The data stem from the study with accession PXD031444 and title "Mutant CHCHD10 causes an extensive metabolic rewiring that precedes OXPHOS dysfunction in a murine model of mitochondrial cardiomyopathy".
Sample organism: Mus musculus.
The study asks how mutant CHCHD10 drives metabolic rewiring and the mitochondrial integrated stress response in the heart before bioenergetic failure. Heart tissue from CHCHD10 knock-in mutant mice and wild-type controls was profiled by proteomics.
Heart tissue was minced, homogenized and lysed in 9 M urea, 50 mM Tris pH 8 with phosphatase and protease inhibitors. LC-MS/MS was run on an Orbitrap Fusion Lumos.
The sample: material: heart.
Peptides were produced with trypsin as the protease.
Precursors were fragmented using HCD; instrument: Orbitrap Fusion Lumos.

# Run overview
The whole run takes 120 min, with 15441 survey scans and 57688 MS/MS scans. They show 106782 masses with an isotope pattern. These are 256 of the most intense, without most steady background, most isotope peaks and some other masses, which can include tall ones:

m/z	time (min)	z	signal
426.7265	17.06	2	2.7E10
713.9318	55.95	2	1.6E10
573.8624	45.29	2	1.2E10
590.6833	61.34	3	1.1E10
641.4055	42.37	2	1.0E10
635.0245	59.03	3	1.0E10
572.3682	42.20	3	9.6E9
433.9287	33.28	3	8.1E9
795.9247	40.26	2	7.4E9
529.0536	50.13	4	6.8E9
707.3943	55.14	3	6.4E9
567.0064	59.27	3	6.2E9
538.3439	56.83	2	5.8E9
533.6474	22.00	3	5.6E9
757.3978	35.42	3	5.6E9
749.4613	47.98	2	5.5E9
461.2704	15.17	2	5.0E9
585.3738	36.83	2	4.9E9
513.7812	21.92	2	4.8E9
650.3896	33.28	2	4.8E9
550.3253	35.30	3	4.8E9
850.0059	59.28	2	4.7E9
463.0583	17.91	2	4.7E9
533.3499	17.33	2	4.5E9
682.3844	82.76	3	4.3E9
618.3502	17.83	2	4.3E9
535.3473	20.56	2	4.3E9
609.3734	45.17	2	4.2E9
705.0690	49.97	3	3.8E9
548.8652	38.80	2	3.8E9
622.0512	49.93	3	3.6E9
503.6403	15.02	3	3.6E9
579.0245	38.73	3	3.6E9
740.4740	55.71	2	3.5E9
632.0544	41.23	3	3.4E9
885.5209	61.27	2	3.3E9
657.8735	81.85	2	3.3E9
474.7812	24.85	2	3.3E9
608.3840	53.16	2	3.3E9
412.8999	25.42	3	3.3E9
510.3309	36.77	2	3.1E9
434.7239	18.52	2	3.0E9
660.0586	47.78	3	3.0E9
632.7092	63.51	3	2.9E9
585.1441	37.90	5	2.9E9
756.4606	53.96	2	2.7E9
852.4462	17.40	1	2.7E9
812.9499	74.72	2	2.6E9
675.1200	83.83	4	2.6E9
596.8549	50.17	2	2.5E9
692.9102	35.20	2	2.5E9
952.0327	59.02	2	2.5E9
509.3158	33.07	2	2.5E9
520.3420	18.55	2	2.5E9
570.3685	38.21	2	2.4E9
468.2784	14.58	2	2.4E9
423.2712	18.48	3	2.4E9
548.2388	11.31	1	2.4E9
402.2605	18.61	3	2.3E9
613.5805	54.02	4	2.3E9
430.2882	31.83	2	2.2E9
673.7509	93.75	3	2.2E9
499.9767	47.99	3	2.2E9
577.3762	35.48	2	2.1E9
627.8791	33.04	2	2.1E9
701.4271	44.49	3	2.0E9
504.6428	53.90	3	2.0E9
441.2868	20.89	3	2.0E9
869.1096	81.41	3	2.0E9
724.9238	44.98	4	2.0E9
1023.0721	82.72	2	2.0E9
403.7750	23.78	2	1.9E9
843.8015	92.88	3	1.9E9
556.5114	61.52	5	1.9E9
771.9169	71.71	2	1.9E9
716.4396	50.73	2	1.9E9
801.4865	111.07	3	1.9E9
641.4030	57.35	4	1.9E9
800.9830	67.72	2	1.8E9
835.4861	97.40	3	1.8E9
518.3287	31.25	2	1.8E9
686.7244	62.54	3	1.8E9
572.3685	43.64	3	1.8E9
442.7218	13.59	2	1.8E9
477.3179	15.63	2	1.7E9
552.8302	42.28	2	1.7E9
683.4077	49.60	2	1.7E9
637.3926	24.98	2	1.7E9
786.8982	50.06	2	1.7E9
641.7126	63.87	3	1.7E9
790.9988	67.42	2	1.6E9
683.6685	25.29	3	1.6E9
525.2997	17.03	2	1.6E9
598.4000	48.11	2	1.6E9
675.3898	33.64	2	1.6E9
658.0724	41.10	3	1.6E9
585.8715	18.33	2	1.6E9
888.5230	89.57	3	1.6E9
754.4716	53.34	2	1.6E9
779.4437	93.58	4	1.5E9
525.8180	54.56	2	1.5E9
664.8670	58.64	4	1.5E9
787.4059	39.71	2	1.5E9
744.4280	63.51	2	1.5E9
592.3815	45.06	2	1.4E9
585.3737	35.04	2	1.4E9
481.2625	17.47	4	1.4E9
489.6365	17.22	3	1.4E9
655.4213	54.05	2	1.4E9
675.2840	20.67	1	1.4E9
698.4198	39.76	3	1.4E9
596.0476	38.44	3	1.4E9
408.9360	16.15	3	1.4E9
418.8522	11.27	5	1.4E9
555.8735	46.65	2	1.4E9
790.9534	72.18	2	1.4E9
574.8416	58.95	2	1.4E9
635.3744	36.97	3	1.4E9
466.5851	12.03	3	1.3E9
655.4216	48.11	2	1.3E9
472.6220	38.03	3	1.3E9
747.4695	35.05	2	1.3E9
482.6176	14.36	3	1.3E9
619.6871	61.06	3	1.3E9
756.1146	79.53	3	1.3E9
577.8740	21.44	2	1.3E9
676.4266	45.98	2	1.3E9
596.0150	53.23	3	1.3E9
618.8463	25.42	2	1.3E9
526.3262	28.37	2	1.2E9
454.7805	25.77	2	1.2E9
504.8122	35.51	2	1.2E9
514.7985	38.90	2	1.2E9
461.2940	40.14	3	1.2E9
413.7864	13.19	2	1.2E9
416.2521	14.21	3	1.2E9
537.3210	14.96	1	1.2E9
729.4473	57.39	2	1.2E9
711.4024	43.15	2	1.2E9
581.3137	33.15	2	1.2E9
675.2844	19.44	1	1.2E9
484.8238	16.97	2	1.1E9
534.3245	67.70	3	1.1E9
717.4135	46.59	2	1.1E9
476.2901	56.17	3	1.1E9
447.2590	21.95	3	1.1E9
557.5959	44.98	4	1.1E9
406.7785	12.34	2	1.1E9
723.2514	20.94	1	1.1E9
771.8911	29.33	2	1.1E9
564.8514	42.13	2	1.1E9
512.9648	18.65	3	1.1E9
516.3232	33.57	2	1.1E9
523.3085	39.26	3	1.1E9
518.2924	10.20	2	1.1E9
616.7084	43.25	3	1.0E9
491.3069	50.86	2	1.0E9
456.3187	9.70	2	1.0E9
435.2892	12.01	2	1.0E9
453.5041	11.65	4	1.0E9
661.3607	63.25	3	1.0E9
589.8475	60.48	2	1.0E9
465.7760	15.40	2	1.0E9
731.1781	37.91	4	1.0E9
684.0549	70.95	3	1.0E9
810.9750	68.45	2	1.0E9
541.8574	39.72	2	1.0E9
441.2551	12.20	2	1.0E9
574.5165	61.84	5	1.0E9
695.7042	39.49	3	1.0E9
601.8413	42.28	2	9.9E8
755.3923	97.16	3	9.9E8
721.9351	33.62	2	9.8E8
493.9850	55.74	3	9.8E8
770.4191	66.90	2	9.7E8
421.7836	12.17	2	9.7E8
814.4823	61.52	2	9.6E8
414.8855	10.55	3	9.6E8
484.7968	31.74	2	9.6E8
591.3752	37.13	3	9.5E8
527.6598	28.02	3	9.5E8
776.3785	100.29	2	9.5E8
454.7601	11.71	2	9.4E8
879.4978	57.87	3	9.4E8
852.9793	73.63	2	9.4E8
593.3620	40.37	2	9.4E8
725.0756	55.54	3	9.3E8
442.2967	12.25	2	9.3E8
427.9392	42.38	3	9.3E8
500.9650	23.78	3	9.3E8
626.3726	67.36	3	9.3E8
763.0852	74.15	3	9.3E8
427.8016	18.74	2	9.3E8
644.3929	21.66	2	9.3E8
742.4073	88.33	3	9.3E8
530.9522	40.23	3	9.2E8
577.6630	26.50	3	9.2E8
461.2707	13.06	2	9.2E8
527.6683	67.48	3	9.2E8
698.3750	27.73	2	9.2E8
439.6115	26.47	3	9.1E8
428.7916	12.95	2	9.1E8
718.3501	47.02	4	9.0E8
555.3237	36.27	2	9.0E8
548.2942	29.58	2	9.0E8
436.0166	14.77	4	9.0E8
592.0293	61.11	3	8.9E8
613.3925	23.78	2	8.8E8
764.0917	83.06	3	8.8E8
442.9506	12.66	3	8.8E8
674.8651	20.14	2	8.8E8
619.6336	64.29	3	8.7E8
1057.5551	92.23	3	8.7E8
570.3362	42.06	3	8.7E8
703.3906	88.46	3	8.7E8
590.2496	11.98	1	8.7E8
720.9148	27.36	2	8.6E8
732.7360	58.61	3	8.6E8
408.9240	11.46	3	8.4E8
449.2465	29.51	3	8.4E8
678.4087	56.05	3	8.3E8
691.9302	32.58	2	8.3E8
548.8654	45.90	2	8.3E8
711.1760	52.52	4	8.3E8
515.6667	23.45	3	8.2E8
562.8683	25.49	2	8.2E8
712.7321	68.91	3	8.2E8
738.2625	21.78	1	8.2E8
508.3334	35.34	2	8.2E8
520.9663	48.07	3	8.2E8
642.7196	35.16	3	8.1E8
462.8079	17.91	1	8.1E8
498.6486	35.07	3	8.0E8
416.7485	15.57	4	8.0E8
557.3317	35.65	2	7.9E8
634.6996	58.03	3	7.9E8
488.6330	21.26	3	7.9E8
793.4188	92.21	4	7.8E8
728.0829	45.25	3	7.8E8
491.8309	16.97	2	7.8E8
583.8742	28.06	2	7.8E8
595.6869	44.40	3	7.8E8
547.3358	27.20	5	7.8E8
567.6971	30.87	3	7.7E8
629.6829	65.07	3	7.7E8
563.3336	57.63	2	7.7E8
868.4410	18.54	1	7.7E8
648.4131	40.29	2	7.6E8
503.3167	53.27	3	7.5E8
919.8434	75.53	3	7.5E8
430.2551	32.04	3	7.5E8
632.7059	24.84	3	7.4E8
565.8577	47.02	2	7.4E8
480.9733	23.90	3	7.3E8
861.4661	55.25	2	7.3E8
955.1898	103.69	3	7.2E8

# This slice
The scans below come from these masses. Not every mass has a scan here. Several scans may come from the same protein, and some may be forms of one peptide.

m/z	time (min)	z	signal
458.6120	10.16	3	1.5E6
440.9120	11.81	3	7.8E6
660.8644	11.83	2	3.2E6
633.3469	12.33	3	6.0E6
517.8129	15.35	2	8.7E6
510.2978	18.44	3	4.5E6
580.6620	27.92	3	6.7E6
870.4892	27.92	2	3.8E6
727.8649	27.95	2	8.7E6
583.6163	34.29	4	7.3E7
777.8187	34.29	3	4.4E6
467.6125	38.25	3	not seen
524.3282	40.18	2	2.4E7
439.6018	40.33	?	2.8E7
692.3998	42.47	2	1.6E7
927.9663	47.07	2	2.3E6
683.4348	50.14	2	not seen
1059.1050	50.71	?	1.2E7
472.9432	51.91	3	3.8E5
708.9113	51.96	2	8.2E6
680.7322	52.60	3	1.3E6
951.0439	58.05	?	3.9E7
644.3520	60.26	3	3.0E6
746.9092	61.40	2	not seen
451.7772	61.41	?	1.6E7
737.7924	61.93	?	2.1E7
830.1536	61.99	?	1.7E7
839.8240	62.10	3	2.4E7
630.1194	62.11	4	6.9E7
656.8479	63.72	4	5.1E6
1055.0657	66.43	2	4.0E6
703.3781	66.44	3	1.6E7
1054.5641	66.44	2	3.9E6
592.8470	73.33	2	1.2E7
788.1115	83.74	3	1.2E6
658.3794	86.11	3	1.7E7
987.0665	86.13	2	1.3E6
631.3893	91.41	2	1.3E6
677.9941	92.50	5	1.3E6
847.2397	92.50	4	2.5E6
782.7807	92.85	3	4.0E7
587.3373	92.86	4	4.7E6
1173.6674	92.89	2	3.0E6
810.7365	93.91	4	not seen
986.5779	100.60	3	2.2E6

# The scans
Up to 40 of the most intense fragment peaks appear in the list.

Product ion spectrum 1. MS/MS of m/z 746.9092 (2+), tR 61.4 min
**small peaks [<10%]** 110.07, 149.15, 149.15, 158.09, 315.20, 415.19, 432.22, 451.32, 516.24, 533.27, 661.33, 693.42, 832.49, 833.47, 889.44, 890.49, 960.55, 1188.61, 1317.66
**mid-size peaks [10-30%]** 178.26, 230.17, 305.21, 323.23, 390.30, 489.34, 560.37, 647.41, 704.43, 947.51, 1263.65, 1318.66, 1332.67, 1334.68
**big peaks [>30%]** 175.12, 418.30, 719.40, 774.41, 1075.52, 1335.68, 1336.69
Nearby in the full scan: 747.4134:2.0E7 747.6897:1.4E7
Ions assigned: y_1+ +R at 175.12; y_4+ +GAE at 432.22; y_5+ +T at 533.27; y_6+ +Q at 661.33; y_7+ +L at 774.41; y_8+ +D at 889.44; y_9+ +W at 1075.52; b_1+ +[TMTpro]-I at 418.30; b_3+ +WD at 719.40; b_4+ +L at 832.49; b_5+ +Q at 960.55; y_1-NH3+ at 158.09; y_4-NH3+ at 415.19; y_5-NH3+ at 516.24; a_1+ at 390.30; cleaved tag at 305.21
Likeliest peptide: [TMTpro]-IWDLQTGAER
Confidence: near certain, 99%

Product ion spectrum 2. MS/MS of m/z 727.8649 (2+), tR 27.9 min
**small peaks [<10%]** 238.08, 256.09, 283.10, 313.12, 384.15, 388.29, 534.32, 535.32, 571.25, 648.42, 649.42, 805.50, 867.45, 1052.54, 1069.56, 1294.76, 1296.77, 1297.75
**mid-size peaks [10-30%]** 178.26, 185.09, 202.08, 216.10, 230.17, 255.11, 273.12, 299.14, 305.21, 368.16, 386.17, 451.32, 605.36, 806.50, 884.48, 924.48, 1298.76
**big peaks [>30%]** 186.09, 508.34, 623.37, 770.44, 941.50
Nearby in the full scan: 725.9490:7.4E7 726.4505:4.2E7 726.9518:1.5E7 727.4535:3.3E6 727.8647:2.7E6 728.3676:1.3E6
Ions assigned: y_1+ +K[TMTpro] at 451.32; y_2+ +G at 508.34; y_3+ +D at 623.37; y_4+ +F at 770.44; y_5+ +N at 884.48; y_6+ +G at 941.50; y_7+ +Q at 1069.56; b_2+ +[Acetyl]-AA at 185.09; b_3+ +N at 299.14; b_4+ +S at 386.17; b_6+ +QG at 571.25; y_3-H2O+ at 605.36; y_5-NH3+ at 867.45; y_6-NH3+ at 924.48; y_7-NH3+ at 1052.54; b_4-H2O+ at 368.16; AN internal at 186.09; NS internal at 202.08; SQ internal at 216.10; ANS-H2O internal at 255.11; ANS internal at 273.12; cleaved tag at 305.21
Likeliest peptide: [Acetyl]-AANSQGNFDGK[TMTpro]
Confidence: near certain, 99%

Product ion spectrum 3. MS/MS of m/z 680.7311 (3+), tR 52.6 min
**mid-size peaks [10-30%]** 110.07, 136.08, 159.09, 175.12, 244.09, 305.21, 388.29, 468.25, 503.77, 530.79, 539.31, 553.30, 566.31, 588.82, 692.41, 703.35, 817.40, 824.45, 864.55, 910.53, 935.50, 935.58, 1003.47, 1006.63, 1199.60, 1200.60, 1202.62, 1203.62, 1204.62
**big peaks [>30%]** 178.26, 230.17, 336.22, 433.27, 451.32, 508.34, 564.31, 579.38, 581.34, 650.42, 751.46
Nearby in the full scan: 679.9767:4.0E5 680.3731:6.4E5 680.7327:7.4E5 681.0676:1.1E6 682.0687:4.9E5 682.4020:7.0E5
Ions assigned: y_1+ +K[TMTpro] at 451.32; y_2+ +G at 508.34; y_3+ +A at 579.38; y_4+ +A at 650.42; y_5+ +T at 751.46; y_6+ +L at 864.55; y_7+ +A at 935.58; b_3+ +QMK[TMTpro] at 692.41; b_5+ +NE at 935.50; b_5++ at 468.25; b_7++ +VA at 553.30; b_8++ +A at 588.82; NE internal at 244.09; cleaved tag at 305.21
Likeliest peptide: QMK[TMTpro]NEVAALTAAGK[TMTpro]
Confidence: near certain, 99%

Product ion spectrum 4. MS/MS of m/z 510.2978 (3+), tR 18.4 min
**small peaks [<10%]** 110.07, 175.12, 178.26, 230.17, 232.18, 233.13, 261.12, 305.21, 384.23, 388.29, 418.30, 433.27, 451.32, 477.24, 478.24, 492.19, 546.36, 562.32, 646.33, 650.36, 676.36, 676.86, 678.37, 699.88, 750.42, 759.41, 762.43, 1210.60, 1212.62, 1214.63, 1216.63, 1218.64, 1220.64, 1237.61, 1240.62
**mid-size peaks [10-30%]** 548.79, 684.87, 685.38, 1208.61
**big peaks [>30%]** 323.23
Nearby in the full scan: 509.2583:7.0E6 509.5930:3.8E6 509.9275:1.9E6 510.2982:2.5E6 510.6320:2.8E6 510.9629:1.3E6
Ions assigned: y_1+ +K[TMTpro] at 451.32; y_3++ +C[Carbamidomethyl]R at 384.23; b_1+ +[TMTpro]-L at 418.30; b_2+ +Q at 546.36; b_4+ +SE at 762.43; y_3-NH3+ at 750.42; cleaved tag at 305.21
Likeliest peptide: [TMTpro]-LQSEC[Carbamidomethyl]RK[TMTpro]
Confidence: very likely, 90%

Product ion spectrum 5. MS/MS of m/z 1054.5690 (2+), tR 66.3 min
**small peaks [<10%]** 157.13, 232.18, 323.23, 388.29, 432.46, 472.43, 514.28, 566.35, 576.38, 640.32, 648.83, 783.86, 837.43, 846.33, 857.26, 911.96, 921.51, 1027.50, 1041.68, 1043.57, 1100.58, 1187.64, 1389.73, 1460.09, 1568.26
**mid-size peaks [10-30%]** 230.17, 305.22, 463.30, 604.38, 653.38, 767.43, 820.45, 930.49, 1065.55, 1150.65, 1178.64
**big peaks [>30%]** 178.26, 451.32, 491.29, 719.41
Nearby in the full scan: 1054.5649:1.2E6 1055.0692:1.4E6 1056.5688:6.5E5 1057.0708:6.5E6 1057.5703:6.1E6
Ions assigned: y_1+ +K[TMTpro] at 451.32; y_2+ +D at 566.35; y_3+ +S at 653.38; y_4+ +N at 767.43; y_5+ +Y at 930.49; y_6+ +I at 1043.57; y_7+ +G at 1100.58; y_8+ +S at 1187.64; y_10+ +TT at 1389.73; b_1+ +[TMTpro]-W at 491.29; b_2+ +I at 604.38; b_3+ +D at 719.41; b_4+ +T at 820.45; b_5+ +T at 921.51; b_7+ +SG at 1065.55; b_8+ +I at 1178.64; a_1+ at 463.30; a_2+ at 576.38; a_8+ at 1150.65; cleaved tag at 305.22
Likeliest peptide: [TMTpro]-WIDTTSGIYNSDK[TMTpro]
Confidence: very likely, 90%

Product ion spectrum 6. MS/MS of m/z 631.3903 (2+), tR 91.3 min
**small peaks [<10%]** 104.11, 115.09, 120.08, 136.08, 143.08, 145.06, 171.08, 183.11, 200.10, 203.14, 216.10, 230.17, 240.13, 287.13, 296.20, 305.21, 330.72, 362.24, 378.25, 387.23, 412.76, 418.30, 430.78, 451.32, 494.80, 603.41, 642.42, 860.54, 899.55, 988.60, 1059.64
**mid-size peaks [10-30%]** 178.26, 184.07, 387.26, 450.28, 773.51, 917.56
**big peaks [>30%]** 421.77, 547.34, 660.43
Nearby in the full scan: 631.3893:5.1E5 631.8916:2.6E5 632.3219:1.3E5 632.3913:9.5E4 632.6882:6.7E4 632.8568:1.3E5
Ions assigned: y_2+ +AL at 203.14; b_1+ +[TMTpro]-I at 418.30; b_2+ +E at 547.34; b_3+ +I at 660.43; b_4+ +I at 773.51; b_5+ +S at 860.54; b_6+ +G at 917.56; b_7+ +A at 988.60; b_8+ +A at 1059.64; b_3-H2O+ at 642.42; b_6-H2O+ at 899.55; AA-CO internal at 115.09; AA internal at 143.08; SG internal at 145.06; GAA internal at 200.10; SGA internal at 216.10; SGAA internal at 287.13; cleaved tag at 305.21
Likeliest peptide: [TMTpro]-IEIISGAAAL
Confidence: near certain, 99%

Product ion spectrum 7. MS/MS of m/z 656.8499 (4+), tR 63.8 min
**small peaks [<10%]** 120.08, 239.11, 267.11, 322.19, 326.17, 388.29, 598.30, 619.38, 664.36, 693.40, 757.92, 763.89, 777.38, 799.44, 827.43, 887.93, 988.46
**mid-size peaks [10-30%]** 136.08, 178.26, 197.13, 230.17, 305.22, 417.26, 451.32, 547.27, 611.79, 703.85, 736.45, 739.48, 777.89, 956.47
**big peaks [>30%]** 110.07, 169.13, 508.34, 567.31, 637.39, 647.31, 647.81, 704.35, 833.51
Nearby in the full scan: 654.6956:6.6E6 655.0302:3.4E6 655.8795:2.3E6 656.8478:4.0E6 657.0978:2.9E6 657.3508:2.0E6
Ions assigned: y_1+ +K[TMTpro] at 451.32; y_2+ +G at 508.34; y_3+ +E at 637.39; y_4+ +V at 736.45; y_5+ +P at 833.51; y_5++ at 417.26; b_2+ +[TMTpro]-FD at 567.31; b_3+ +P at 664.36; b_4+ +Y at 827.43; b_5+ +E at 956.47; b_6++ +H at 547.27; b_7++ +E at 611.79; b_8++ +A at 647.31; b_9++ +L at 703.85; b_10++ +F at 777.38; y_3-H2O+ at 619.38; y_10-NH3++ at 693.40; PV-CO internal at 169.13; PV internal at 197.13; HT internal at 239.11; EH internal at 267.11; PVE internal at 326.17; Imm-H at 110.07; Imm-F at 120.08; Imm-Y at 136.08; cleaved tag at 305.22; b_8++ isotope at 647.81; b_9++ isotope at 704.35
Likeliest peptide: [TMTpro]-FDPYEHEALFHTPVEGK[TMTpro]
Confidence: near certain, 99%

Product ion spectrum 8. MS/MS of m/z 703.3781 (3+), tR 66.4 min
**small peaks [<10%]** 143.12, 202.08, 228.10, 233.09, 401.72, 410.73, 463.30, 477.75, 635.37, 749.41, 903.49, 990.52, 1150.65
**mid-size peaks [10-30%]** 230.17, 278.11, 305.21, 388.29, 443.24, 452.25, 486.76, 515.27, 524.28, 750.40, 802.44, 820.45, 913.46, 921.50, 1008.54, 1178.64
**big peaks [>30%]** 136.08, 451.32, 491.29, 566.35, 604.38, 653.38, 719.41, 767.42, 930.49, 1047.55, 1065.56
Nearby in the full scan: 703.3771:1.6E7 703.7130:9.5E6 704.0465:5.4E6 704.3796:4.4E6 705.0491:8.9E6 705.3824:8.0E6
Same neutral mass as scan 5, in a different charge state and at about the same time. The peaks in common include that scan's b_5+, b_7+, b_8+, y_1+, y_2+, y_3+, y_4+ and y_5+.
Ions assigned: y_1+ +K[TMTpro] at 451.32; y_2+ +D at 566.35; y_3+ +S at 653.38; y_4+ +N at 767.42; y_5+ +Y at 930.49; b_1+ +[TMTpro]-W at 491.29; b_2+ +I at 604.38; b_3+ +D at 719.41; b_4+ +T at 820.45; b_5+ +T at 921.50; b_6+ +S at 1008.54; b_7+ +G at 1065.56; b_8+ +I at 1178.64; y_3-H2O+ at 635.37; y_4-H2O+ at 749.41; y_4-NH3+ at 750.40; y_5-NH3+ at 913.46; b_4-H2O+ at 802.44; b_5-H2O+ at 903.49; b_6-H2O+ at 990.52; b_7-H2O+ at 1047.55; a_1+ at 463.30; a_8+ at 1150.65; NS internal at 202.08; YN internal at 278.11; Imm-Y at 136.08; cleaved tag at 305.21
Likeliest peptide: [TMTpro]-WIDTTSGIYNSDK[TMTpro]
Confidence: near certain, 99%

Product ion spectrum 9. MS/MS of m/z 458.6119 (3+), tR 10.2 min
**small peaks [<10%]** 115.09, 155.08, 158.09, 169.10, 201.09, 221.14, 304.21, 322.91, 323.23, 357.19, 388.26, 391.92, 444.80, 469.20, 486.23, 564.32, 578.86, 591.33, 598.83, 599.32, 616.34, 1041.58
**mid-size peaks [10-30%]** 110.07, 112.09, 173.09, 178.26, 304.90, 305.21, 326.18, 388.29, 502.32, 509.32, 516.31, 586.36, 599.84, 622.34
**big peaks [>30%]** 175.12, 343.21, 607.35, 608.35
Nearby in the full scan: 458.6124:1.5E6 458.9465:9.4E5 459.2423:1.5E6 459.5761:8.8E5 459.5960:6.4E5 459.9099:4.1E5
Ions assigned: y_1+ +R at 175.12; y_3+ +PA at 343.21; y_4++ +K[TMTpro] at 388.26; y_5++ +L at 444.80; y_6++ +E at 509.32; y_7+++ +R at 391.92; b_2+ +AE at 201.09; b_3+ +R at 357.19; b_4+ +E at 486.23; b_6++ +LK[TMTpro] at 516.31; y_1-NH3+ at 158.09; y_3-NH3+ at 326.18; y_7-NH3++ at 578.86; b_4-NH3+ at 469.20; a_2+ at 173.09; Imm-R-NH3 at 112.09; cleaved tag at 305.21
Likeliest peptide: AERELK[TMTpro]PAR
Confidence: near certain, 99%

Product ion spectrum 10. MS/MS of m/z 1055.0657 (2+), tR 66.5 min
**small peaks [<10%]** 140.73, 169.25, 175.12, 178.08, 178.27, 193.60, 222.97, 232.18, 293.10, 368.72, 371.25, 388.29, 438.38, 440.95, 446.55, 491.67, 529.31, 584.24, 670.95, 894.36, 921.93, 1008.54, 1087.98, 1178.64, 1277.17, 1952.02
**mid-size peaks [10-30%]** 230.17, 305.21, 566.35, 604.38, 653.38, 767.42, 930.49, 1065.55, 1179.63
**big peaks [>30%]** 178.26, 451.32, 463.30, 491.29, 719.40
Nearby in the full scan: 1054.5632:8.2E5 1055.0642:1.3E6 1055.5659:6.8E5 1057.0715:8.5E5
Ions assigned: y_1+ +K[TMTpro] at 451.32; y_2+ +D at 566.35; y_3+ +S at 653.38; y_4+ +N at 767.42; y_5+ +Y at 930.49; b_1+ +[TMTpro]-W at 491.29; b_2+ +I at 604.38; b_3+ +D at 719.40; b_7+ at 1065.55; b_8+ +I at 1178.64; a_1+ at 463.30; cleaved tag at 305.21
Likeliest peptide: [TMTpro]-WIDTTSGIYNSDK[TMTpro] isolated at M+1
Confidence: near certain, 99%

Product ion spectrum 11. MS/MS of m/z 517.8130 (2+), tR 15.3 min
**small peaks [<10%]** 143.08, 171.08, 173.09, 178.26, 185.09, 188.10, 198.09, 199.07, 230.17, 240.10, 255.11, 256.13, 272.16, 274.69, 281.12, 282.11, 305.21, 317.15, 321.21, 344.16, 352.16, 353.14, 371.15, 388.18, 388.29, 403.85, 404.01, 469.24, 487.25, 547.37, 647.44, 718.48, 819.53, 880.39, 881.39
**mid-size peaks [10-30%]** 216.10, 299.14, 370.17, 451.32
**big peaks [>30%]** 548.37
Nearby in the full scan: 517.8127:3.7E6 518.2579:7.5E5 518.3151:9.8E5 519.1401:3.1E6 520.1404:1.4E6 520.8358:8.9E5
Ions assigned: y_1+ +K[TMTpro] at 451.32; y_2+ +P at 548.37; y_3+ +V at 647.44; b_2+ +AT at 173.09; b_4+ +QS at 388.18; b_5+ +V at 487.25; b_4-H2O+ at 370.17; b_4-NH3+ at 371.15; b_5-H2O+ at 469.24; QS-CO internal at 188.10; QS-H2O internal at 198.09; QS internal at 216.10; TQS-H2O internal at 299.14; TQS internal at 317.15; cleaved tag at 305.21
Likeliest peptide: ATQSVPK[TMTpro]
Confidence: very likely, 95%

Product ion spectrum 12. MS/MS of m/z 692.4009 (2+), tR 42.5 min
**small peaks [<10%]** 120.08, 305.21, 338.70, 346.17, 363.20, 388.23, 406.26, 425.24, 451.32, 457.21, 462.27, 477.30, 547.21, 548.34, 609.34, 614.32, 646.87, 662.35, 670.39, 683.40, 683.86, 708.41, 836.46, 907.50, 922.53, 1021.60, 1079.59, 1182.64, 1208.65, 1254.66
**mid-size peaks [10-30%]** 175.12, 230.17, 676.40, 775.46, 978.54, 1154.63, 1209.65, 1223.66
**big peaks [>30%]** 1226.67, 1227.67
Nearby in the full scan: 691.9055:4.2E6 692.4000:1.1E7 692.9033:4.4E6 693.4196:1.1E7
Ions assigned: y_1+ +R at 175.12; y_3+ +ST at 363.20; y_4+ +V at 462.27; y_5+ +F at 609.34; y_6+ +V at 708.41; y_7+ +Q at 836.46; y_8+ +A at 907.50; y_9+ +A at 978.54; b_1+ +[TMTpro]-T at 406.26; b_2+ +A at 477.30; b_3+ +A at 548.34; b_4+ +Q at 676.40; b_5+ +V at 775.46; b_6+ +F at 922.53; b_7+ +V at 1021.60; y_3-NH3+ at 346.17; precursor-H2O++ at 683.40; Imm-F at 120.08; cleaved tag at 305.21
Likeliest peptide: [TMTpro]-TAAQVFVSTR
Confidence: near certain, 99%

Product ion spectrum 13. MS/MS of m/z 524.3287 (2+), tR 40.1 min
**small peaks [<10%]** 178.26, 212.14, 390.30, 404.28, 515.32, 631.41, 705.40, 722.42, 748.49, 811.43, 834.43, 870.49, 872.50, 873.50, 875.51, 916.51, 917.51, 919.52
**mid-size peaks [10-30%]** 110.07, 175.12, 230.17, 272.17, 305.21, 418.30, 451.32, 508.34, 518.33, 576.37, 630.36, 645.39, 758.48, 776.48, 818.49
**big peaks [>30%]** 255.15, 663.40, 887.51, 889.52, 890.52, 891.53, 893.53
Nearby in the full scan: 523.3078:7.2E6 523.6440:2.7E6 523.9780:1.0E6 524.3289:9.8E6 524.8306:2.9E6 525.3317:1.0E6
Ions assigned: y_1+ +R at 175.12; y_2+ +P at 272.17; y_6+ at 630.36; b_1+ +[TMTpro]-I at 418.30; b_3+ +SA at 576.37; b_4+ +S at 663.40; b_5+ +L at 776.48; y_2-NH3+ at 255.15; b_4-H2O+ at 645.39; b_5-H2O+ at 758.48; a_1+ at 390.30; a_5+ at 748.49; precursor-H2O++ at 515.32; cleaved tag at 305.21
Likeliest peptide: [TMTpro]-ISASLPR
Confidence: near certain, 99%

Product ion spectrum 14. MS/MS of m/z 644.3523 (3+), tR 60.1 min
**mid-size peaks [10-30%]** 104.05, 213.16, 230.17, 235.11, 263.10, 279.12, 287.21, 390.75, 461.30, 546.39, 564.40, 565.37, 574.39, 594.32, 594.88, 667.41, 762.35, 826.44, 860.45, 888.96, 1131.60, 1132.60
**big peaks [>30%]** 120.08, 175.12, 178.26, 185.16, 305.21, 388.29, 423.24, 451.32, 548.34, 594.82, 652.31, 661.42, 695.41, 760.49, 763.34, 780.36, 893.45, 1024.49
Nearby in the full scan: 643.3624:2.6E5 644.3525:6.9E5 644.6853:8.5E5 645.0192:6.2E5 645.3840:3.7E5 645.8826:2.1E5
Ions assigned: y_1+ +R at 175.12; y_3+ +FT at 423.24; y_6+ +GGD at 652.31; y_7+ +Q at 780.36; y_8+ +I at 893.45; y_9+ +M at 1024.49; b_2+ +VI at 213.16; b_4+ +K[TMTpro]D at 760.49; y_7-H2O+ at 762.35; y_7-NH3+ at 763.34; a_2+ at 185.16; DF-CO internal at 235.11; DF internal at 263.10; FM internal at 279.12; IK[TMTpro] internal at 546.39; K[TMTpro]D internal at 548.34; IK[TMTpro]D internal at 661.42; K[TMTpro]DF internal at 695.41; K[TMTpro]DFM internal at 826.44; Imm-M at 104.05; Imm-F at 120.08; cleaved tag at 305.21
Likeliest peptide: VIK[TMTpro]DFMIQGGDFTR
Confidence: near certain, 99%

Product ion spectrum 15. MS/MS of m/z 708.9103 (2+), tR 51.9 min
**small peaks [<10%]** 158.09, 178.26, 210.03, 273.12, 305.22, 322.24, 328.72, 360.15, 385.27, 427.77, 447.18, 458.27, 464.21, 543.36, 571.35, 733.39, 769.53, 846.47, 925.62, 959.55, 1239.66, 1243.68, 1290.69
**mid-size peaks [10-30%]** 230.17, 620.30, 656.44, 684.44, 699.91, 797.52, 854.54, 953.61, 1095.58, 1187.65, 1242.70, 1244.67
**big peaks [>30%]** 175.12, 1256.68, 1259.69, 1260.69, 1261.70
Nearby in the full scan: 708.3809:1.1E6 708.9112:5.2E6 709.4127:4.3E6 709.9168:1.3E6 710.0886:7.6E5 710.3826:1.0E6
Ions assigned: y_1+ +R at 175.12; y_4+ +SSD at 464.21; y_6+ +GV at 620.30; y_7+ +I at 733.39; y_8+ +I at 846.47; y_9+ +L at 959.55; b_1+ +[TMTpro]-H[Oxidation] at 458.27; b_2+ +L at 571.35; b_3+ +I at 684.44; b_4+ +I at 797.52; b_5+ +G at 854.54; b_5++ at 427.77; b_6+ +V at 953.61; b_9+ +SSD at 1242.70; y_1-NH3+ at 158.09; y_2-NH3+ at 273.12; y_3-NH3+ at 360.15; y_4-NH3+ at 447.18; a_2+ at 543.36; a_3+ at 656.44; a_4+ at 769.53; a_6+ at 925.62; precursor-H2O++ at 699.91; cleaved tag at 305.22
Likeliest peptide: [TMTpro]-H[Oxidation]LIIGVSSDR
Confidence: very likely, 90%

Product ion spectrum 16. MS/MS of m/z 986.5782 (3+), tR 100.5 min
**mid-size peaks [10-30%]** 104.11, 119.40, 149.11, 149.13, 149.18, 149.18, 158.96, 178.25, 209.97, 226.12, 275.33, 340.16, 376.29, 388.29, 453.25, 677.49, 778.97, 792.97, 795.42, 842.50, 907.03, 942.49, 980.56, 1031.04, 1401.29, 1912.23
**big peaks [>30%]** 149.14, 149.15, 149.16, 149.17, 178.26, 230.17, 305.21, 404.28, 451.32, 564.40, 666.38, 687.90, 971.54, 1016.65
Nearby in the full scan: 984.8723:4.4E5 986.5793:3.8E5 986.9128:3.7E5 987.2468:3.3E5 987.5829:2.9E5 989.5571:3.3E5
Ions assigned: y_1+ +K[TMTpro] at 451.32; y_2+ +I at 564.40; y_3+ +L at 677.49; y_6+ +PQN at 1016.65; b_1+ +[TMTpro]-V at 404.28; b_3+ +FD at 666.38; b_4+ +E at 795.42; b_5+ +F at 942.49; b_6++ +K[TMTpro] at 687.90; b_8++ +PL at 792.97; b_9++ +V at 842.50; b_10++ +E at 907.03; b_11++ +E at 971.54; a_1+ at 376.29; PQ internal at 226.12; PQN internal at 340.16; PQNL internal at 453.25; cleaved tag at 305.21
Likeliest peptide: [TMTpro]-VFDEFK[TMTpro]PLVEEPQNLIK[TMTpro]
Confidence: near certain, 99%

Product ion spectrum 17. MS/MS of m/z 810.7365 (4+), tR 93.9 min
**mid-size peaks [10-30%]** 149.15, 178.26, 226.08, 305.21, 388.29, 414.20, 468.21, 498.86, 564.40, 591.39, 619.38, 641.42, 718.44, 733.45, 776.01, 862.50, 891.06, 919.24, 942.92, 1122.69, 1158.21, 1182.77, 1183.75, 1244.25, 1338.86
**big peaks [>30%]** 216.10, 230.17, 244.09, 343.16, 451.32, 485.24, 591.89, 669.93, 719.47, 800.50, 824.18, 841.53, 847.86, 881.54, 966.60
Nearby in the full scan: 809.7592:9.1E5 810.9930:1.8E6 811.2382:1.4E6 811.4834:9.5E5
Ions assigned: y_1+ +K[TMTpro] at 451.32; y_2+ +I at 564.40; y_3++ +K[TMTpro] at 498.86; y_5+ +GE at 1182.77; y_5++ at 591.89; y_6++ +V at 641.42; y_7+ +G at 1338.86; y_7++ at 669.93; y_8++ +V at 719.47; y_9++ +I at 776.01; y_10++ +M at 841.53; y_11++ +V at 891.06; y_14+++ +GK[TMTpro]E at 800.50; y_15+++ +A at 824.18; y_16+++ +A at 847.86; y_17+++ +T at 881.54; y_18+++ +L at 919.24; y_19+++ +A at 942.92; y_20+++ +A at 966.60; b_2+ +NE at 244.09; b_3+ +V at 343.16; b_4+ +A at 414.20; b_5+ +A at 485.24; b_2-H2O+ at 226.08; b_5-NH3+ at 468.21; a_2+ at 216.10; GK[TMTpro]E internal at 619.38; GK[TMTpro]EV internal at 718.44; cleaved tag at 305.21
Likeliest peptide: NEVAALTAAGK[TMTpro]EVMIVGVGEK[TMTpro]IK[TMTpro]
Confidence: near certain, 99%

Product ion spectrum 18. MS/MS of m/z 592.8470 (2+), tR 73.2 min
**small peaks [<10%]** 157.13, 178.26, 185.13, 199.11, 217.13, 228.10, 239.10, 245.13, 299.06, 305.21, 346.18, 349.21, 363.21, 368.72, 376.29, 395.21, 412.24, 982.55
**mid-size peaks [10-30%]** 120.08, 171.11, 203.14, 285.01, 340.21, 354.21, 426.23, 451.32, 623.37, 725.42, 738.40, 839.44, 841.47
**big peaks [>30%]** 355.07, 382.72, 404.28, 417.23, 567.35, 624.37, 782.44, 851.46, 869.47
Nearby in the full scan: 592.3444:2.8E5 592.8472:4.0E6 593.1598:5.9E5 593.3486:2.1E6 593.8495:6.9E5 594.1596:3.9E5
Ions assigned: y_2+ +AL at 203.14; b_1+ +[TMTpro]-V at 404.28; b_2+ +Y at 567.35; b_3+ +G at 624.37; b_4+ +T at 725.42; b_5+ +G at 782.44; b_6+ +S at 869.47; b_7+ +L at 982.55; y_2-H2O+ at 185.13; b_6-H2O+ at 851.46; a_1+ at 376.29; a_6+ at 841.47; cleaved tag at 305.21
Likeliest peptide: [TMTpro]-VYGTGSLAL
Confidence: near certain, 99%

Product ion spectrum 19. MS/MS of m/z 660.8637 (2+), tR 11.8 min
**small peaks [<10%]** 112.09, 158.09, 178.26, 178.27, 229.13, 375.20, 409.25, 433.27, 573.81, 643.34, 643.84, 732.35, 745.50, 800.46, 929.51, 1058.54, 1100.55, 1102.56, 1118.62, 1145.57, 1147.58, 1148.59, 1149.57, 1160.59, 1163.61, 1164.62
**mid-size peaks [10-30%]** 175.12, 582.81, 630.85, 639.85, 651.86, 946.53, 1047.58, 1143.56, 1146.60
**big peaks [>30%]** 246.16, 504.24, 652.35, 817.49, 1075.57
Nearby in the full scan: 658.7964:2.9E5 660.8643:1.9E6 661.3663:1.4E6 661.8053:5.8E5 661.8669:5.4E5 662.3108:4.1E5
Ions assigned: y_1+ +R at 175.12; y_2+ +A at 246.16; y_3+ +E at 375.20; y_4+ +E at 504.24; y_6+ +LD at 732.35; b_1+ +[TMTpro]-Q at 433.27; b_4+ +RLD at 817.49; b_4++ at 409.25; b_5+ +E at 946.53; b_6+ +E at 1075.57; b_7++ +A at 573.81; y_1-NH3+ at 158.09; y_2-NH3+ at 229.13; b_4-NH3+ at 800.46; b_5-NH3+ at 929.51; b_6-NH3+ at 1058.54; a_6+ at 1047.58; precursor-H2O++ at 651.86; precursor-NH3++ at 652.35; Imm-R-NH3 at 112.09
Likeliest peptide: [TMTpro]-QRLDEEAR
Confidence: near certain, 99%

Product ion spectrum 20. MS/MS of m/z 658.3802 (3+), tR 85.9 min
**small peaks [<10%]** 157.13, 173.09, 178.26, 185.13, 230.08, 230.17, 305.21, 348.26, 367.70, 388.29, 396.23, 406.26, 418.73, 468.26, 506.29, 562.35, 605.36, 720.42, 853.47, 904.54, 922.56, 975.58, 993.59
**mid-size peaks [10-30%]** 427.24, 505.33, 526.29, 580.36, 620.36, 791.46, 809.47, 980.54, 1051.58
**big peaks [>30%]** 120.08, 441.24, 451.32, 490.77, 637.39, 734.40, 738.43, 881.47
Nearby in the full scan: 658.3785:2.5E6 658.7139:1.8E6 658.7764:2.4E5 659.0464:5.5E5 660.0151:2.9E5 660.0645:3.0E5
Ions assigned: y_1+ +K[TMTpro] at 451.32; y_2+ +E at 580.36; y_3+ +G at 637.39; y_4+ +T at 738.43; y_5+ +A at 809.47; y_6+ +L at 922.56; y_7+ +A at 993.59; b_1+ +[TMTpro]-T at 406.26; b_2+ +V at 505.33; b_3+ +D at 620.36; b_4+ +N at 734.40; b_5+ +F at 881.47; b_6+ +V at 980.54; b_7+ +A at 1051.58; y_2-H2O+ at 562.35; y_4-H2O+ at 720.42; y_5-H2O+ at 791.46; y_5-H2O++ at 396.23; y_6-H2O+ at 904.54; y_7-H2O+ at 975.58; a_5+ at 853.47; AL-CO internal at 157.13; AT internal at 173.09; AL internal at 185.13; DN internal at 230.08; Imm-F at 120.08; cleaved tag at 305.21
Likeliest peptide: [TMTpro]-TVDNFVALATGEK[TMTpro]
Confidence: near certain, 99%

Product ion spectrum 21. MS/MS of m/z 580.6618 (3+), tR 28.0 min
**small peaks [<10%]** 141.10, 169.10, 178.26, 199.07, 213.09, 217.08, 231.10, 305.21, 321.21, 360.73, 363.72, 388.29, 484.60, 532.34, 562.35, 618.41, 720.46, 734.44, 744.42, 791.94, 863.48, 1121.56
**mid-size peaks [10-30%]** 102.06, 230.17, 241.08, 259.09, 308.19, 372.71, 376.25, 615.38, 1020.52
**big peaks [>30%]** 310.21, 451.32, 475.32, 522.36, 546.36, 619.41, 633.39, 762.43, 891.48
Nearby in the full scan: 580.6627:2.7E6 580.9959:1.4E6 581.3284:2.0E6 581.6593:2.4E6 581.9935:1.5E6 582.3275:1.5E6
Ions assigned: y_1+ +K[TMTpro] at 451.32; y_2+ +A at 522.36; y_3+ +P at 619.41; y_3++ at 310.21; y_4+ +T at 720.46; y_4++ at 360.73; b_1+ +[TMTpro]-A at 376.25; b_2+ +V at 475.32; b_3+ +A at 546.36; b_4+ +S at 633.39; b_5+ +E at 762.43; b_6+ +E at 891.48; b_7+ +E at 1020.52; b_8+ +T at 1121.56; b_4-H2O+ at 615.38; b_5-H2O+ at 744.42; a_5+ at 734.44; a_6+ at 863.48; PA-CO internal at 141.10; PA internal at 169.10; SE-H2O internal at 199.07; ET-H2O internal at 213.09; SE internal at 217.08; ET internal at 231.10; EE-H2O internal at 241.08; EE internal at 259.09; Imm-E at 102.06; cleaved tag at 305.21
Likeliest peptide: [TMTpro]-AVASEEETPAK[TMTpro]
Confidence: near certain, 99%

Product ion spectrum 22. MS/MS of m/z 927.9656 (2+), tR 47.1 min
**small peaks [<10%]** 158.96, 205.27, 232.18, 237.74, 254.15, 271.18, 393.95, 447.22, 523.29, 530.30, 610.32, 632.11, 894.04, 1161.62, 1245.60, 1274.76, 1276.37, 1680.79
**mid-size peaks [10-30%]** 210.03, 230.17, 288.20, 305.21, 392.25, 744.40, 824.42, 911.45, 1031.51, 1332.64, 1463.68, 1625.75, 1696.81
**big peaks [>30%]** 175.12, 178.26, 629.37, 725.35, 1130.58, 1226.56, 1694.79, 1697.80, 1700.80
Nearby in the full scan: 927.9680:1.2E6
Ions assigned: y_1+ +R at 175.12; y_2+ +L at 288.20; y_4+ +QN at 530.30; y_5+ +V at 629.37; y_6+ +D at 744.40; y_9+ +SAE at 1031.51; y_10+ +V at 1130.58; y_11+ +D at 1245.60; y_12+ +S at 1332.64; y_13+ +M at 1463.68; b_1+ +[TMTpro]-S at 392.25; b_2+ +M at 523.29; b_3+ +S at 610.32; b_4+ +D at 725.35; b_5+ +V at 824.42; b_6+ +S at 911.45; b_9+ +AED at 1226.56; y_2-NH3+ at 271.18; cleaved tag at 305.21
Likeliest peptide: [TMTpro]-SMSDVSAEDVQNLR
Confidence: near certain, 99%

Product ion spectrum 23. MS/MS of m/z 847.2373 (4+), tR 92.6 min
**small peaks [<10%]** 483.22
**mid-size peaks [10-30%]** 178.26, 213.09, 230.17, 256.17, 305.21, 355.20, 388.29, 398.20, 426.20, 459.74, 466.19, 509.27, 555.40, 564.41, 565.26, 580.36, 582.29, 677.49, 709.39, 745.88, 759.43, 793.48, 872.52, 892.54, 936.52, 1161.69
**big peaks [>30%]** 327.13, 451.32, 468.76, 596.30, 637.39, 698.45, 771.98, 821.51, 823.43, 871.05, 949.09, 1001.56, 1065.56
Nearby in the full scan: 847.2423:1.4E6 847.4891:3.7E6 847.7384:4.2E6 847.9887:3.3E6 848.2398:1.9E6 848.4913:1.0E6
Ions assigned: y_1+ +K[TMTpro] at 451.32; y_2+ +E at 580.36; y_3+ +G at 637.39; y_5+ +GV at 793.48; y_6+ +V at 892.54; b_5-NH3++ at 459.74; b_6-NH3++ at 509.27; cleaved tag at 305.21
Likeliest peptide: QMK[TMTpro]NEVAALTAAGK[TMTpro]EVMIVGVGEK[TMTpro]
Confidence: toss-up, 60%

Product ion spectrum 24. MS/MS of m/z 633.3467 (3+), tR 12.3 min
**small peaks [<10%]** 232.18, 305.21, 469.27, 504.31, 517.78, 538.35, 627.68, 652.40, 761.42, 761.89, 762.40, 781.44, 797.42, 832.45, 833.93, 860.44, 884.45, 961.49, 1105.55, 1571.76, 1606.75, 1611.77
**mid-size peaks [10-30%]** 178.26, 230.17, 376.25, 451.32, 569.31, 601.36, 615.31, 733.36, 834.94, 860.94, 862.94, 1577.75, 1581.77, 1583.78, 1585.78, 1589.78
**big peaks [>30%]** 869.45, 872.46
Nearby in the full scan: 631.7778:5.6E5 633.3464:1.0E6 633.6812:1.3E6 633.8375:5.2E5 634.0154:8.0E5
Ions assigned: y_1+ +K[TMTpro] at 451.32; y_2+ +S at 538.35; y_3+ +N at 652.40; y_4+ +E at 781.44; y_5++ +R at 469.27; y_7++ +AE at 569.31; y_10++ +QQE at 761.89; b_1+ +[TMTpro]-A at 376.25; b_2+ +Q at 504.31; b_4+ +QE at 761.42; b_5+ +A at 832.45; b_6+ +E at 961.49; b_8-NH3++ at 615.31; precursor-NH3+++ at 627.68; cleaved tag at 305.21; y_10++ isotope at 762.40
Likeliest peptide: [TMTpro]-AQQEAERENSK[TMTpro]
Confidence: near certain, 99%

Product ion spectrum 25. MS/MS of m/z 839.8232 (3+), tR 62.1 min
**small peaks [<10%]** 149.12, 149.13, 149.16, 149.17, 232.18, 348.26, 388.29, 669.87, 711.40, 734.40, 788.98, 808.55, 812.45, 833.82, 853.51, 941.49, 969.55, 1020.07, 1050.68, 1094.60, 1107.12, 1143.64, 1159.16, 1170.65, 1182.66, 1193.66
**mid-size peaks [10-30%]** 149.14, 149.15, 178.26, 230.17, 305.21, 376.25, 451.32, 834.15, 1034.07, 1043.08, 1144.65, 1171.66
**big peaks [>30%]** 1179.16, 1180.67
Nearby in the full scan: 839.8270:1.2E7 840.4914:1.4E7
Ions assigned: y_1+ +K[TMTpro] at 451.32; y_3+ +ME at 711.40; y_4+ +T at 812.45; y_5+ +E at 941.49; y_8++ +QLR at 669.87; y_9++ +E at 734.40; b_1+ +[TMTpro]-A at 376.25; b_2+ +K[TMTpro] at 808.55; b_4+ +LE at 1050.68; b_8++ at 788.98; b_9++ +E at 853.51; b_11++ +TM at 969.55; b_12++ +E at 1034.07; a_1+ at 348.26; precursor-H2O+++ at 833.82; precursor-NH3+++ at 834.15; cleaved tag at 305.21
Likeliest peptide: [TMTpro]-AK[TMTpro]LEEQLRETMEK[TMTpro]
Confidence: near certain, 99%

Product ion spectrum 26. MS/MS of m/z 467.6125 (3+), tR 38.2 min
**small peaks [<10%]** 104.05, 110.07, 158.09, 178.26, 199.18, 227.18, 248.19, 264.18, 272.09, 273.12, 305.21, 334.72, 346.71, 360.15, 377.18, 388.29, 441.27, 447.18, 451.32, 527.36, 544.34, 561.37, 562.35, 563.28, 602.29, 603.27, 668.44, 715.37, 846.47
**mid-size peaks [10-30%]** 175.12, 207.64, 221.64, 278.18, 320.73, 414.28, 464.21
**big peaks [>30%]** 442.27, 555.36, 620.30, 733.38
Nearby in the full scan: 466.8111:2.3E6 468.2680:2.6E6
Against scan 15, this peptide measures about 15.99 Da lighter. The peaks in common include that scan's y_1+, y_4+, y_6+, y_7+ and y_8+. Moved by the same mass: scan 15's b_1+ to 442.27, b_2+ to 555.36, b_3+ to 668.44.
Ions assigned: y_1+ +R at 175.12; y_3+ +SD at 377.18; y_4+ +S at 464.21; y_5+ +V at 563.28; y_6+ +G at 620.30; y_7+ +I at 733.38; y_8+ +I at 846.47; b_1+ +[TMTpro]-H at 442.27; b_1++ at 221.64; b_2+ +L at 555.36; b_2++ at 278.18; b_3+ +I at 668.44; b_3++ at 334.72; y_1-NH3+ at 158.09; y_2-NH3+ at 273.12; y_3-NH3+ at 360.15; y_4-NH3+ at 447.18; y_6-H2O+ at 602.29; y_6-NH3+ at 603.27; y_7-H2O+ at 715.37; a_1+ at 414.28; a_2+ at 527.36; LI-CO internal at 199.18; LI internal at 227.18; Imm-H at 110.07; cleaved tag at 305.21
Likeliest peptide: [TMTpro]-HLIIGVSSDR
Confidence: near certain, 99%

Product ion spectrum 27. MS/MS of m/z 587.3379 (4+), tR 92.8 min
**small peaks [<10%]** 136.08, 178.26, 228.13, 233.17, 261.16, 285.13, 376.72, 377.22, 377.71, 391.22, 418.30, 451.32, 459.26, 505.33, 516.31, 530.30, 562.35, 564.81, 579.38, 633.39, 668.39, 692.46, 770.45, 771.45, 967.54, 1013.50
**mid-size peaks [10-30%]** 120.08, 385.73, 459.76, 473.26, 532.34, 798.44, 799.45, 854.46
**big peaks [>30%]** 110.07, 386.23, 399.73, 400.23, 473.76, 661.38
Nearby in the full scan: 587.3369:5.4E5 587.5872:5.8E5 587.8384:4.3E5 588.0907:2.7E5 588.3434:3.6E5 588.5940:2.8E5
Ions assigned: y_1+ +K[TMTpro] at 451.32; y_2+ +Q at 579.38; y_3+ +I at 692.46; b_2+ +[TMTpro]-SL at 505.33; b_3+ +Y at 668.39; b_5+ +EG at 854.46; b_6+ +L at 967.54; y_2-NH3+ at 562.35; y_6-NH3++ at 516.31; Imm-Y at 136.08
Likeliest peptide: [TMTpro]-SLYEGLVMTEVQIQK[TMTpro]
Confidence: very likely, 90%

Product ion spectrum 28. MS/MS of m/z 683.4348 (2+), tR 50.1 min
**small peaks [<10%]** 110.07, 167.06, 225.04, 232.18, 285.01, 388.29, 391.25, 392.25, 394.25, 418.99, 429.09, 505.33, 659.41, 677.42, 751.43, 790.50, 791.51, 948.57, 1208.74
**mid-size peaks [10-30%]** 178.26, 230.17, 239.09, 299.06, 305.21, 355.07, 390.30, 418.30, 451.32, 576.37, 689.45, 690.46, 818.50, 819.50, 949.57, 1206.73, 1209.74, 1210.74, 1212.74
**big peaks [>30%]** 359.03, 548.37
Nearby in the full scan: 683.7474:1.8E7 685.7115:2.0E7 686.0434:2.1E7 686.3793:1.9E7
Ions assigned: y_1+ +K[TMTpro] at 451.32; y_2+ +P at 548.37; y_3+ +E at 677.42; y_4+ +I at 790.50; y_6+ +SA at 948.57; b_1+ +[TMTpro]-I at 418.30; b_2+ +S at 505.33; b_3+ +A at 576.37; b_4+ +I at 689.45; b_5+ +E at 818.50; y_3-H2O+ at 659.41; a_1+ at 390.30; cleaved tag at 305.21
Likeliest peptide: [TMTpro]-ISAIEPK[TMTpro]
Confidence: near certain, 99%

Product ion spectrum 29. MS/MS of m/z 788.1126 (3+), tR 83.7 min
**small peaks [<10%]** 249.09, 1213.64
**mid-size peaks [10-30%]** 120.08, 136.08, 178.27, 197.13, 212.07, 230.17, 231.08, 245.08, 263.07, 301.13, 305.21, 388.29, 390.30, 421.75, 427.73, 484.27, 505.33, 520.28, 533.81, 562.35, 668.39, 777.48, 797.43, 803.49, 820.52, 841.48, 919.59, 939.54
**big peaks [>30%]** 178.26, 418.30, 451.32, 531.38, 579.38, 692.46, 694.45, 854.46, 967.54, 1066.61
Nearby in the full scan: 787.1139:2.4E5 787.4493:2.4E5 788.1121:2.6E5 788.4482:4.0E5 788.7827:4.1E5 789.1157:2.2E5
Compared with scan 27, this peptide measures about 15.99 Da heavier. Recurring here: scan 27's b_2+, b_3+, b_5+, b_6+, y_1+, y_2+ and y_3+.
Ions assigned: y_1+ +K[TMTpro] at 451.32; y_2+ +Q at 579.38; y_3+ +I at 692.46; y_4+ +Q at 820.52; y_5+ +V at 919.59; b_2+ +[TMTpro]-SL at 505.33; b_3+ +Y at 668.39; b_4+ +E at 797.43; b_5+ +G at 854.46; b_6+ +L at 967.54; b_7+ +V at 1066.61; b_8+ +M[Oxidation] at 1213.64; y_2-NH3+ at 562.35; y_4-NH3+ at 803.49; M[Oxidation]T-H2O internal at 231.08; M[Oxidation]T internal at 249.09; Imm-Y at 136.08; cleaved tag at 305.21
Likeliest peptide: [TMTpro]-SLYEGLVM[Oxidation]TEVQIQK[TMTpro]
Confidence: near certain, 98%

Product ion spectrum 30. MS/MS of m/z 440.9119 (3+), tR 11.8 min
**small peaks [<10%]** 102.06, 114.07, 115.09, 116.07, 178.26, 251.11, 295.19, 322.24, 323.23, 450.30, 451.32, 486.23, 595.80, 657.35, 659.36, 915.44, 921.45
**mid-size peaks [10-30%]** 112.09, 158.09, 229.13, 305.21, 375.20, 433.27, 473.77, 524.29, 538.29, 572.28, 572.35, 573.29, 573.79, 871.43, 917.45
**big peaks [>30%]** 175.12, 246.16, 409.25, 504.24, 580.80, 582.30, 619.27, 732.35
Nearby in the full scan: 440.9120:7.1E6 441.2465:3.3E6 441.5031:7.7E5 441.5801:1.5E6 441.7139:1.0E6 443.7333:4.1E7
Same neutral mass as scan 19, at another charge and at about the same time. Recurring here: that scan's b_1+, b_4++, y_1+, y_2+, y_3+, y_4+ and y_6+.
Ions assigned: y_1+ +R at 175.12; y_2+ +A at 246.16; y_3+ +E at 375.20; y_4+ +E at 504.24; y_5+ +D at 619.27; y_6+ +L at 732.35; b_1+ +[TMTpro]-Q at 433.27; b_2++ +R at 295.19; b_4++ +LD at 409.25; b_5++ +E at 473.77; b_6++ +E at 538.29; y_1-NH3+ at 158.09; y_2-NH3+ at 229.13; y_4-H2O+ at 486.23; y_7-NH3+ at 871.43; b_2-NH3+ at 572.35; Imm-E at 102.06; Imm-R-NH3 at 112.09; cleaved tag at 305.21
Likeliest peptide: [TMTpro]-QRLDEEAR
Confidence: near certain, 99%

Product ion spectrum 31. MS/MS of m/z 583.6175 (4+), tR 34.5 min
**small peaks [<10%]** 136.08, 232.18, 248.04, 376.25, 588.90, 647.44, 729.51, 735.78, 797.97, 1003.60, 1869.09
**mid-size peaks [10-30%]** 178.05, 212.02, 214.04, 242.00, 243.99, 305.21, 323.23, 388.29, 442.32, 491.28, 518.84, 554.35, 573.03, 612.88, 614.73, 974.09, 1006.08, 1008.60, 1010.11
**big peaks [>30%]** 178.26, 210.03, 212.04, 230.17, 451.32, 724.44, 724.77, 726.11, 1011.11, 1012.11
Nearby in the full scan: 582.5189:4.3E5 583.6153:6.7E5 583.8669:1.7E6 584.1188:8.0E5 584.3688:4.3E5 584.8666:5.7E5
Ions assigned: y_1+ +K[TMTpro] at 451.32; y_2++ +K[TMTpro] at 442.32; y_5++ +PED at 612.88; b_1+ +[TMTpro]-A at 376.25; b_2+ +D at 491.28; b_4++ +IK[TMTpro] at 518.84; b_5++ +A at 554.35; cleaved tag at 305.21
Likeliest peptide: [TMTpro]-ADIK[TMTpro]APEDK[TMTpro]K[TMTpro]
Confidence: very likely, 90%

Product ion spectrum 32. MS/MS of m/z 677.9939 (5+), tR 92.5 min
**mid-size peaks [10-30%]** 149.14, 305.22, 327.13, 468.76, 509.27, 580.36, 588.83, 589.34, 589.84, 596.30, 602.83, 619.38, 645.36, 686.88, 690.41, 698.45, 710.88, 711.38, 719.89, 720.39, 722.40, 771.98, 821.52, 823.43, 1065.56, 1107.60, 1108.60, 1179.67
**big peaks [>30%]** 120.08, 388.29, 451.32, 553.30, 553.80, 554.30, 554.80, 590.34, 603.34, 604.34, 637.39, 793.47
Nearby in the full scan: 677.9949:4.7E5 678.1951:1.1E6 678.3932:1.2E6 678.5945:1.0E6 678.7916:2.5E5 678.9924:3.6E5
Against scan 3, the neutral mass is about 1345.76 Da heavier. The peaks in common include that scan's b_7++, b_8++ and y_1+.
Ions assigned: y_1+ +K[TMTpro] at 451.32; y_2+ +E at 580.36; y_3+ +G at 637.39; y_5+ +GV at 793.47; b_7++ at 553.30; b_8++ +A at 588.83; b_9++ +L at 645.36; y_3-H2O+ at 619.38; b_6-NH3++ at 509.27; b_10-H2O++ at 686.88; b_11-H2O++ at 722.40; AGK[TMTpro]E internal at 690.41; cleaved tag at 305.22; b_7++ isotope at 553.80
Likeliest peptide: QMK[TMTpro]NEVAALTAAGK[TMTpro]EVMIVGVGEK[TMTpro]
Confidence: very likely, 90%

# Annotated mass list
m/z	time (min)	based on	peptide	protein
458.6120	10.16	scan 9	AERELK[TMTpro]PAR	Atp5f1c
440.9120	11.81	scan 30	[TMTpro]-QRLDEEAR	Nefh
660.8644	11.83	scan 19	[TMTpro]-QRLDEEAR	Nefh
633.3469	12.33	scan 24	[TMTpro]-AQQEAERENSK[TMTpro]	Lmo7
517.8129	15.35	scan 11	ATQSVPK[TMTpro]	Grpel1
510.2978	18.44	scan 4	[TMTpro]-LQSEC[Carbamidomethyl]RK[TMTpro]	Git1 (or a close relative)
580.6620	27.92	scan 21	[TMTpro]-AVASEEETPAK[TMTpro]	Nefh
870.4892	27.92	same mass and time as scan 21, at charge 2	[TMTpro]-AVASEEETPAK[TMTpro]	Nefh
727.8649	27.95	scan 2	[Acetyl]-AANSQGNFDGK[TMTpro]	Fundc2
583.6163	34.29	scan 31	[TMTpro]-ADIK[TMTpro]APEDK[TMTpro]K[TMTpro]	Atp5f1c
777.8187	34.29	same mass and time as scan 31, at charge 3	[TMTpro]-ADIK[TMTpro]APEDK[TMTpro]K[TMTpro]	Atp5f1c
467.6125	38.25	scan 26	[TMTpro]-HLIIGVSSDR	Atp5f1c
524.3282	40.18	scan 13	[TMTpro]-ISASLPR	Lmo7
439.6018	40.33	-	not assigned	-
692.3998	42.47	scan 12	[TMTpro]-TAAQVFVSTR	Fmo2
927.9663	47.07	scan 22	[TMTpro]-SMSDVSAEDVQNLR	Lmo7
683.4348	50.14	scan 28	[TMTpro]-ISAIEPK[TMTpro]	Lmo7
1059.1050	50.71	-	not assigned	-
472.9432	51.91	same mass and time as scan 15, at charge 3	[TMTpro]-H[Oxidation]LIIGVSSDR	Atp5f1c
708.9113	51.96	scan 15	[TMTpro]-H[Oxidation]LIIGVSSDR	Atp5f1c
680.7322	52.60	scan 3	QMK[TMTpro]NEVAALTAAGK[TMTpro]	Atp5f1c
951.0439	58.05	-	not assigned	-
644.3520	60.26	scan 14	VIK[TMTpro]DFMIQGGDFTR	Ppib
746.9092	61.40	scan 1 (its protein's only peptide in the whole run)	[TMTpro]-IWDLQTGAER	Coro7 (rests on one peptide)
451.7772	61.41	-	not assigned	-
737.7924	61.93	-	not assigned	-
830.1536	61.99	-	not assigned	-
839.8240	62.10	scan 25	[TMTpro]-AK[TMTpro]LEEQLRETMEK[TMTpro]	Grpel1
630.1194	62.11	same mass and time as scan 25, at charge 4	[TMTpro]-AK[TMTpro]LEEQLRETMEK[TMTpro]	Grpel1
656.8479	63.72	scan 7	[TMTpro]-FDPYEHEALFHTPVEGK[TMTpro]	Grpel1
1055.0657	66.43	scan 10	[TMTpro]-WIDTTSGIYNSDK[TMTpro] isolated at M+1	Lmo7
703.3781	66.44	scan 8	[TMTpro]-WIDTTSGIYNSDK[TMTpro]	Lmo7
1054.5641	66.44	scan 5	[TMTpro]-WIDTTSGIYNSDK[TMTpro]	Lmo7
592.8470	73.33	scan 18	[TMTpro]-VYGTGSLAL	Atp5f1c
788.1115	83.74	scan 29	[TMTpro]-SLYEGLVM[Oxidation]TEVQIQK[TMTpro]	Grpel1
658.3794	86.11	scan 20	[TMTpro]-TVDNFVALATGEK[TMTpro]	Ppib
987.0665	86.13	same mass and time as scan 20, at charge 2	[TMTpro]-TVDNFVALATGEK[TMTpro]	Ppib
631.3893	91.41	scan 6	[TMTpro]-IEIISGAAAL	Atp5f1c
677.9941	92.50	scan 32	QMK[TMTpro]NEVAALTAAGK[TMTpro]EVMIVGVGEK[TMTpro]	Atp5f1c
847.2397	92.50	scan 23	QMK[TMTpro]NEVAALTAAGK[TMTpro]EVMIVGVGEK[TMTpro] (uncertain)	Atp5f1c, if the peptide is right
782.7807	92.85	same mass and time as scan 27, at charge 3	[TMTpro]-SLYEGLVMTEVQIQK[TMTpro]	Grpel1
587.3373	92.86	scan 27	[TMTpro]-SLYEGLVMTEVQIQK[TMTpro]	Grpel1
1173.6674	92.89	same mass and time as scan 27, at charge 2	[TMTpro]-SLYEGLVMTEVQIQK[TMTpro]	Grpel1
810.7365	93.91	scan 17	NEVAALTAAGK[TMTpro]EVMIVGVGEK[TMTpro]IK[TMTpro]	Atp5f1c
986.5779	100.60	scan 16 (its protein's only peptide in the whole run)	[TMTpro]-VFDEFK[TMTpro]PLVEEPQNLIK[TMTpro]	ALB of Homo sapiens, a contaminant (rests on one peptide)

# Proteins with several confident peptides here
- Scans 3, 6, 9, 15, 17, 18, 26, 31 and 32: 8 peptides of ATP synthase F(1) complex subunit gamma, mitochondrial (Atp5f1c, Q91VR2). These scans cover residues 59-76, 80-89, 91-100, 113-138 and 288-297 of its 298 residues. Scan 23 may belong here too.
- Scans 5, 8, 10, 13, 22, 24 and 28: 5 peptides of LIM domain only 7 (Lmo7, A0AAQ4VMW3). These scans cover residues 247-253, 652-665, 887-893, 1128-1140 and 1271-1281 of its 1713 residues.
- Scans 7, 11, 25, 27 and 29: 4 peptides of GrpE protein homolog 1, mitochondrial (Grpel1, Q99LP6). These scans cover residues 65-77, 121-127, 139-153 and 170-186 of its 217 residues.
- Scans 14 and 20: 2 peptides of Peptidyl-prolyl cis-trans isomerase B (Ppib, P24369). These scans cover residues 72-84 and 96-109 of its 216 residues.
- Scans 19, 21 and 30: 2 peptides of Neurofilament heavy polypeptide (Nefh, P19246). These scans cover residues 181-188 and 962-972 of its 1090 residues.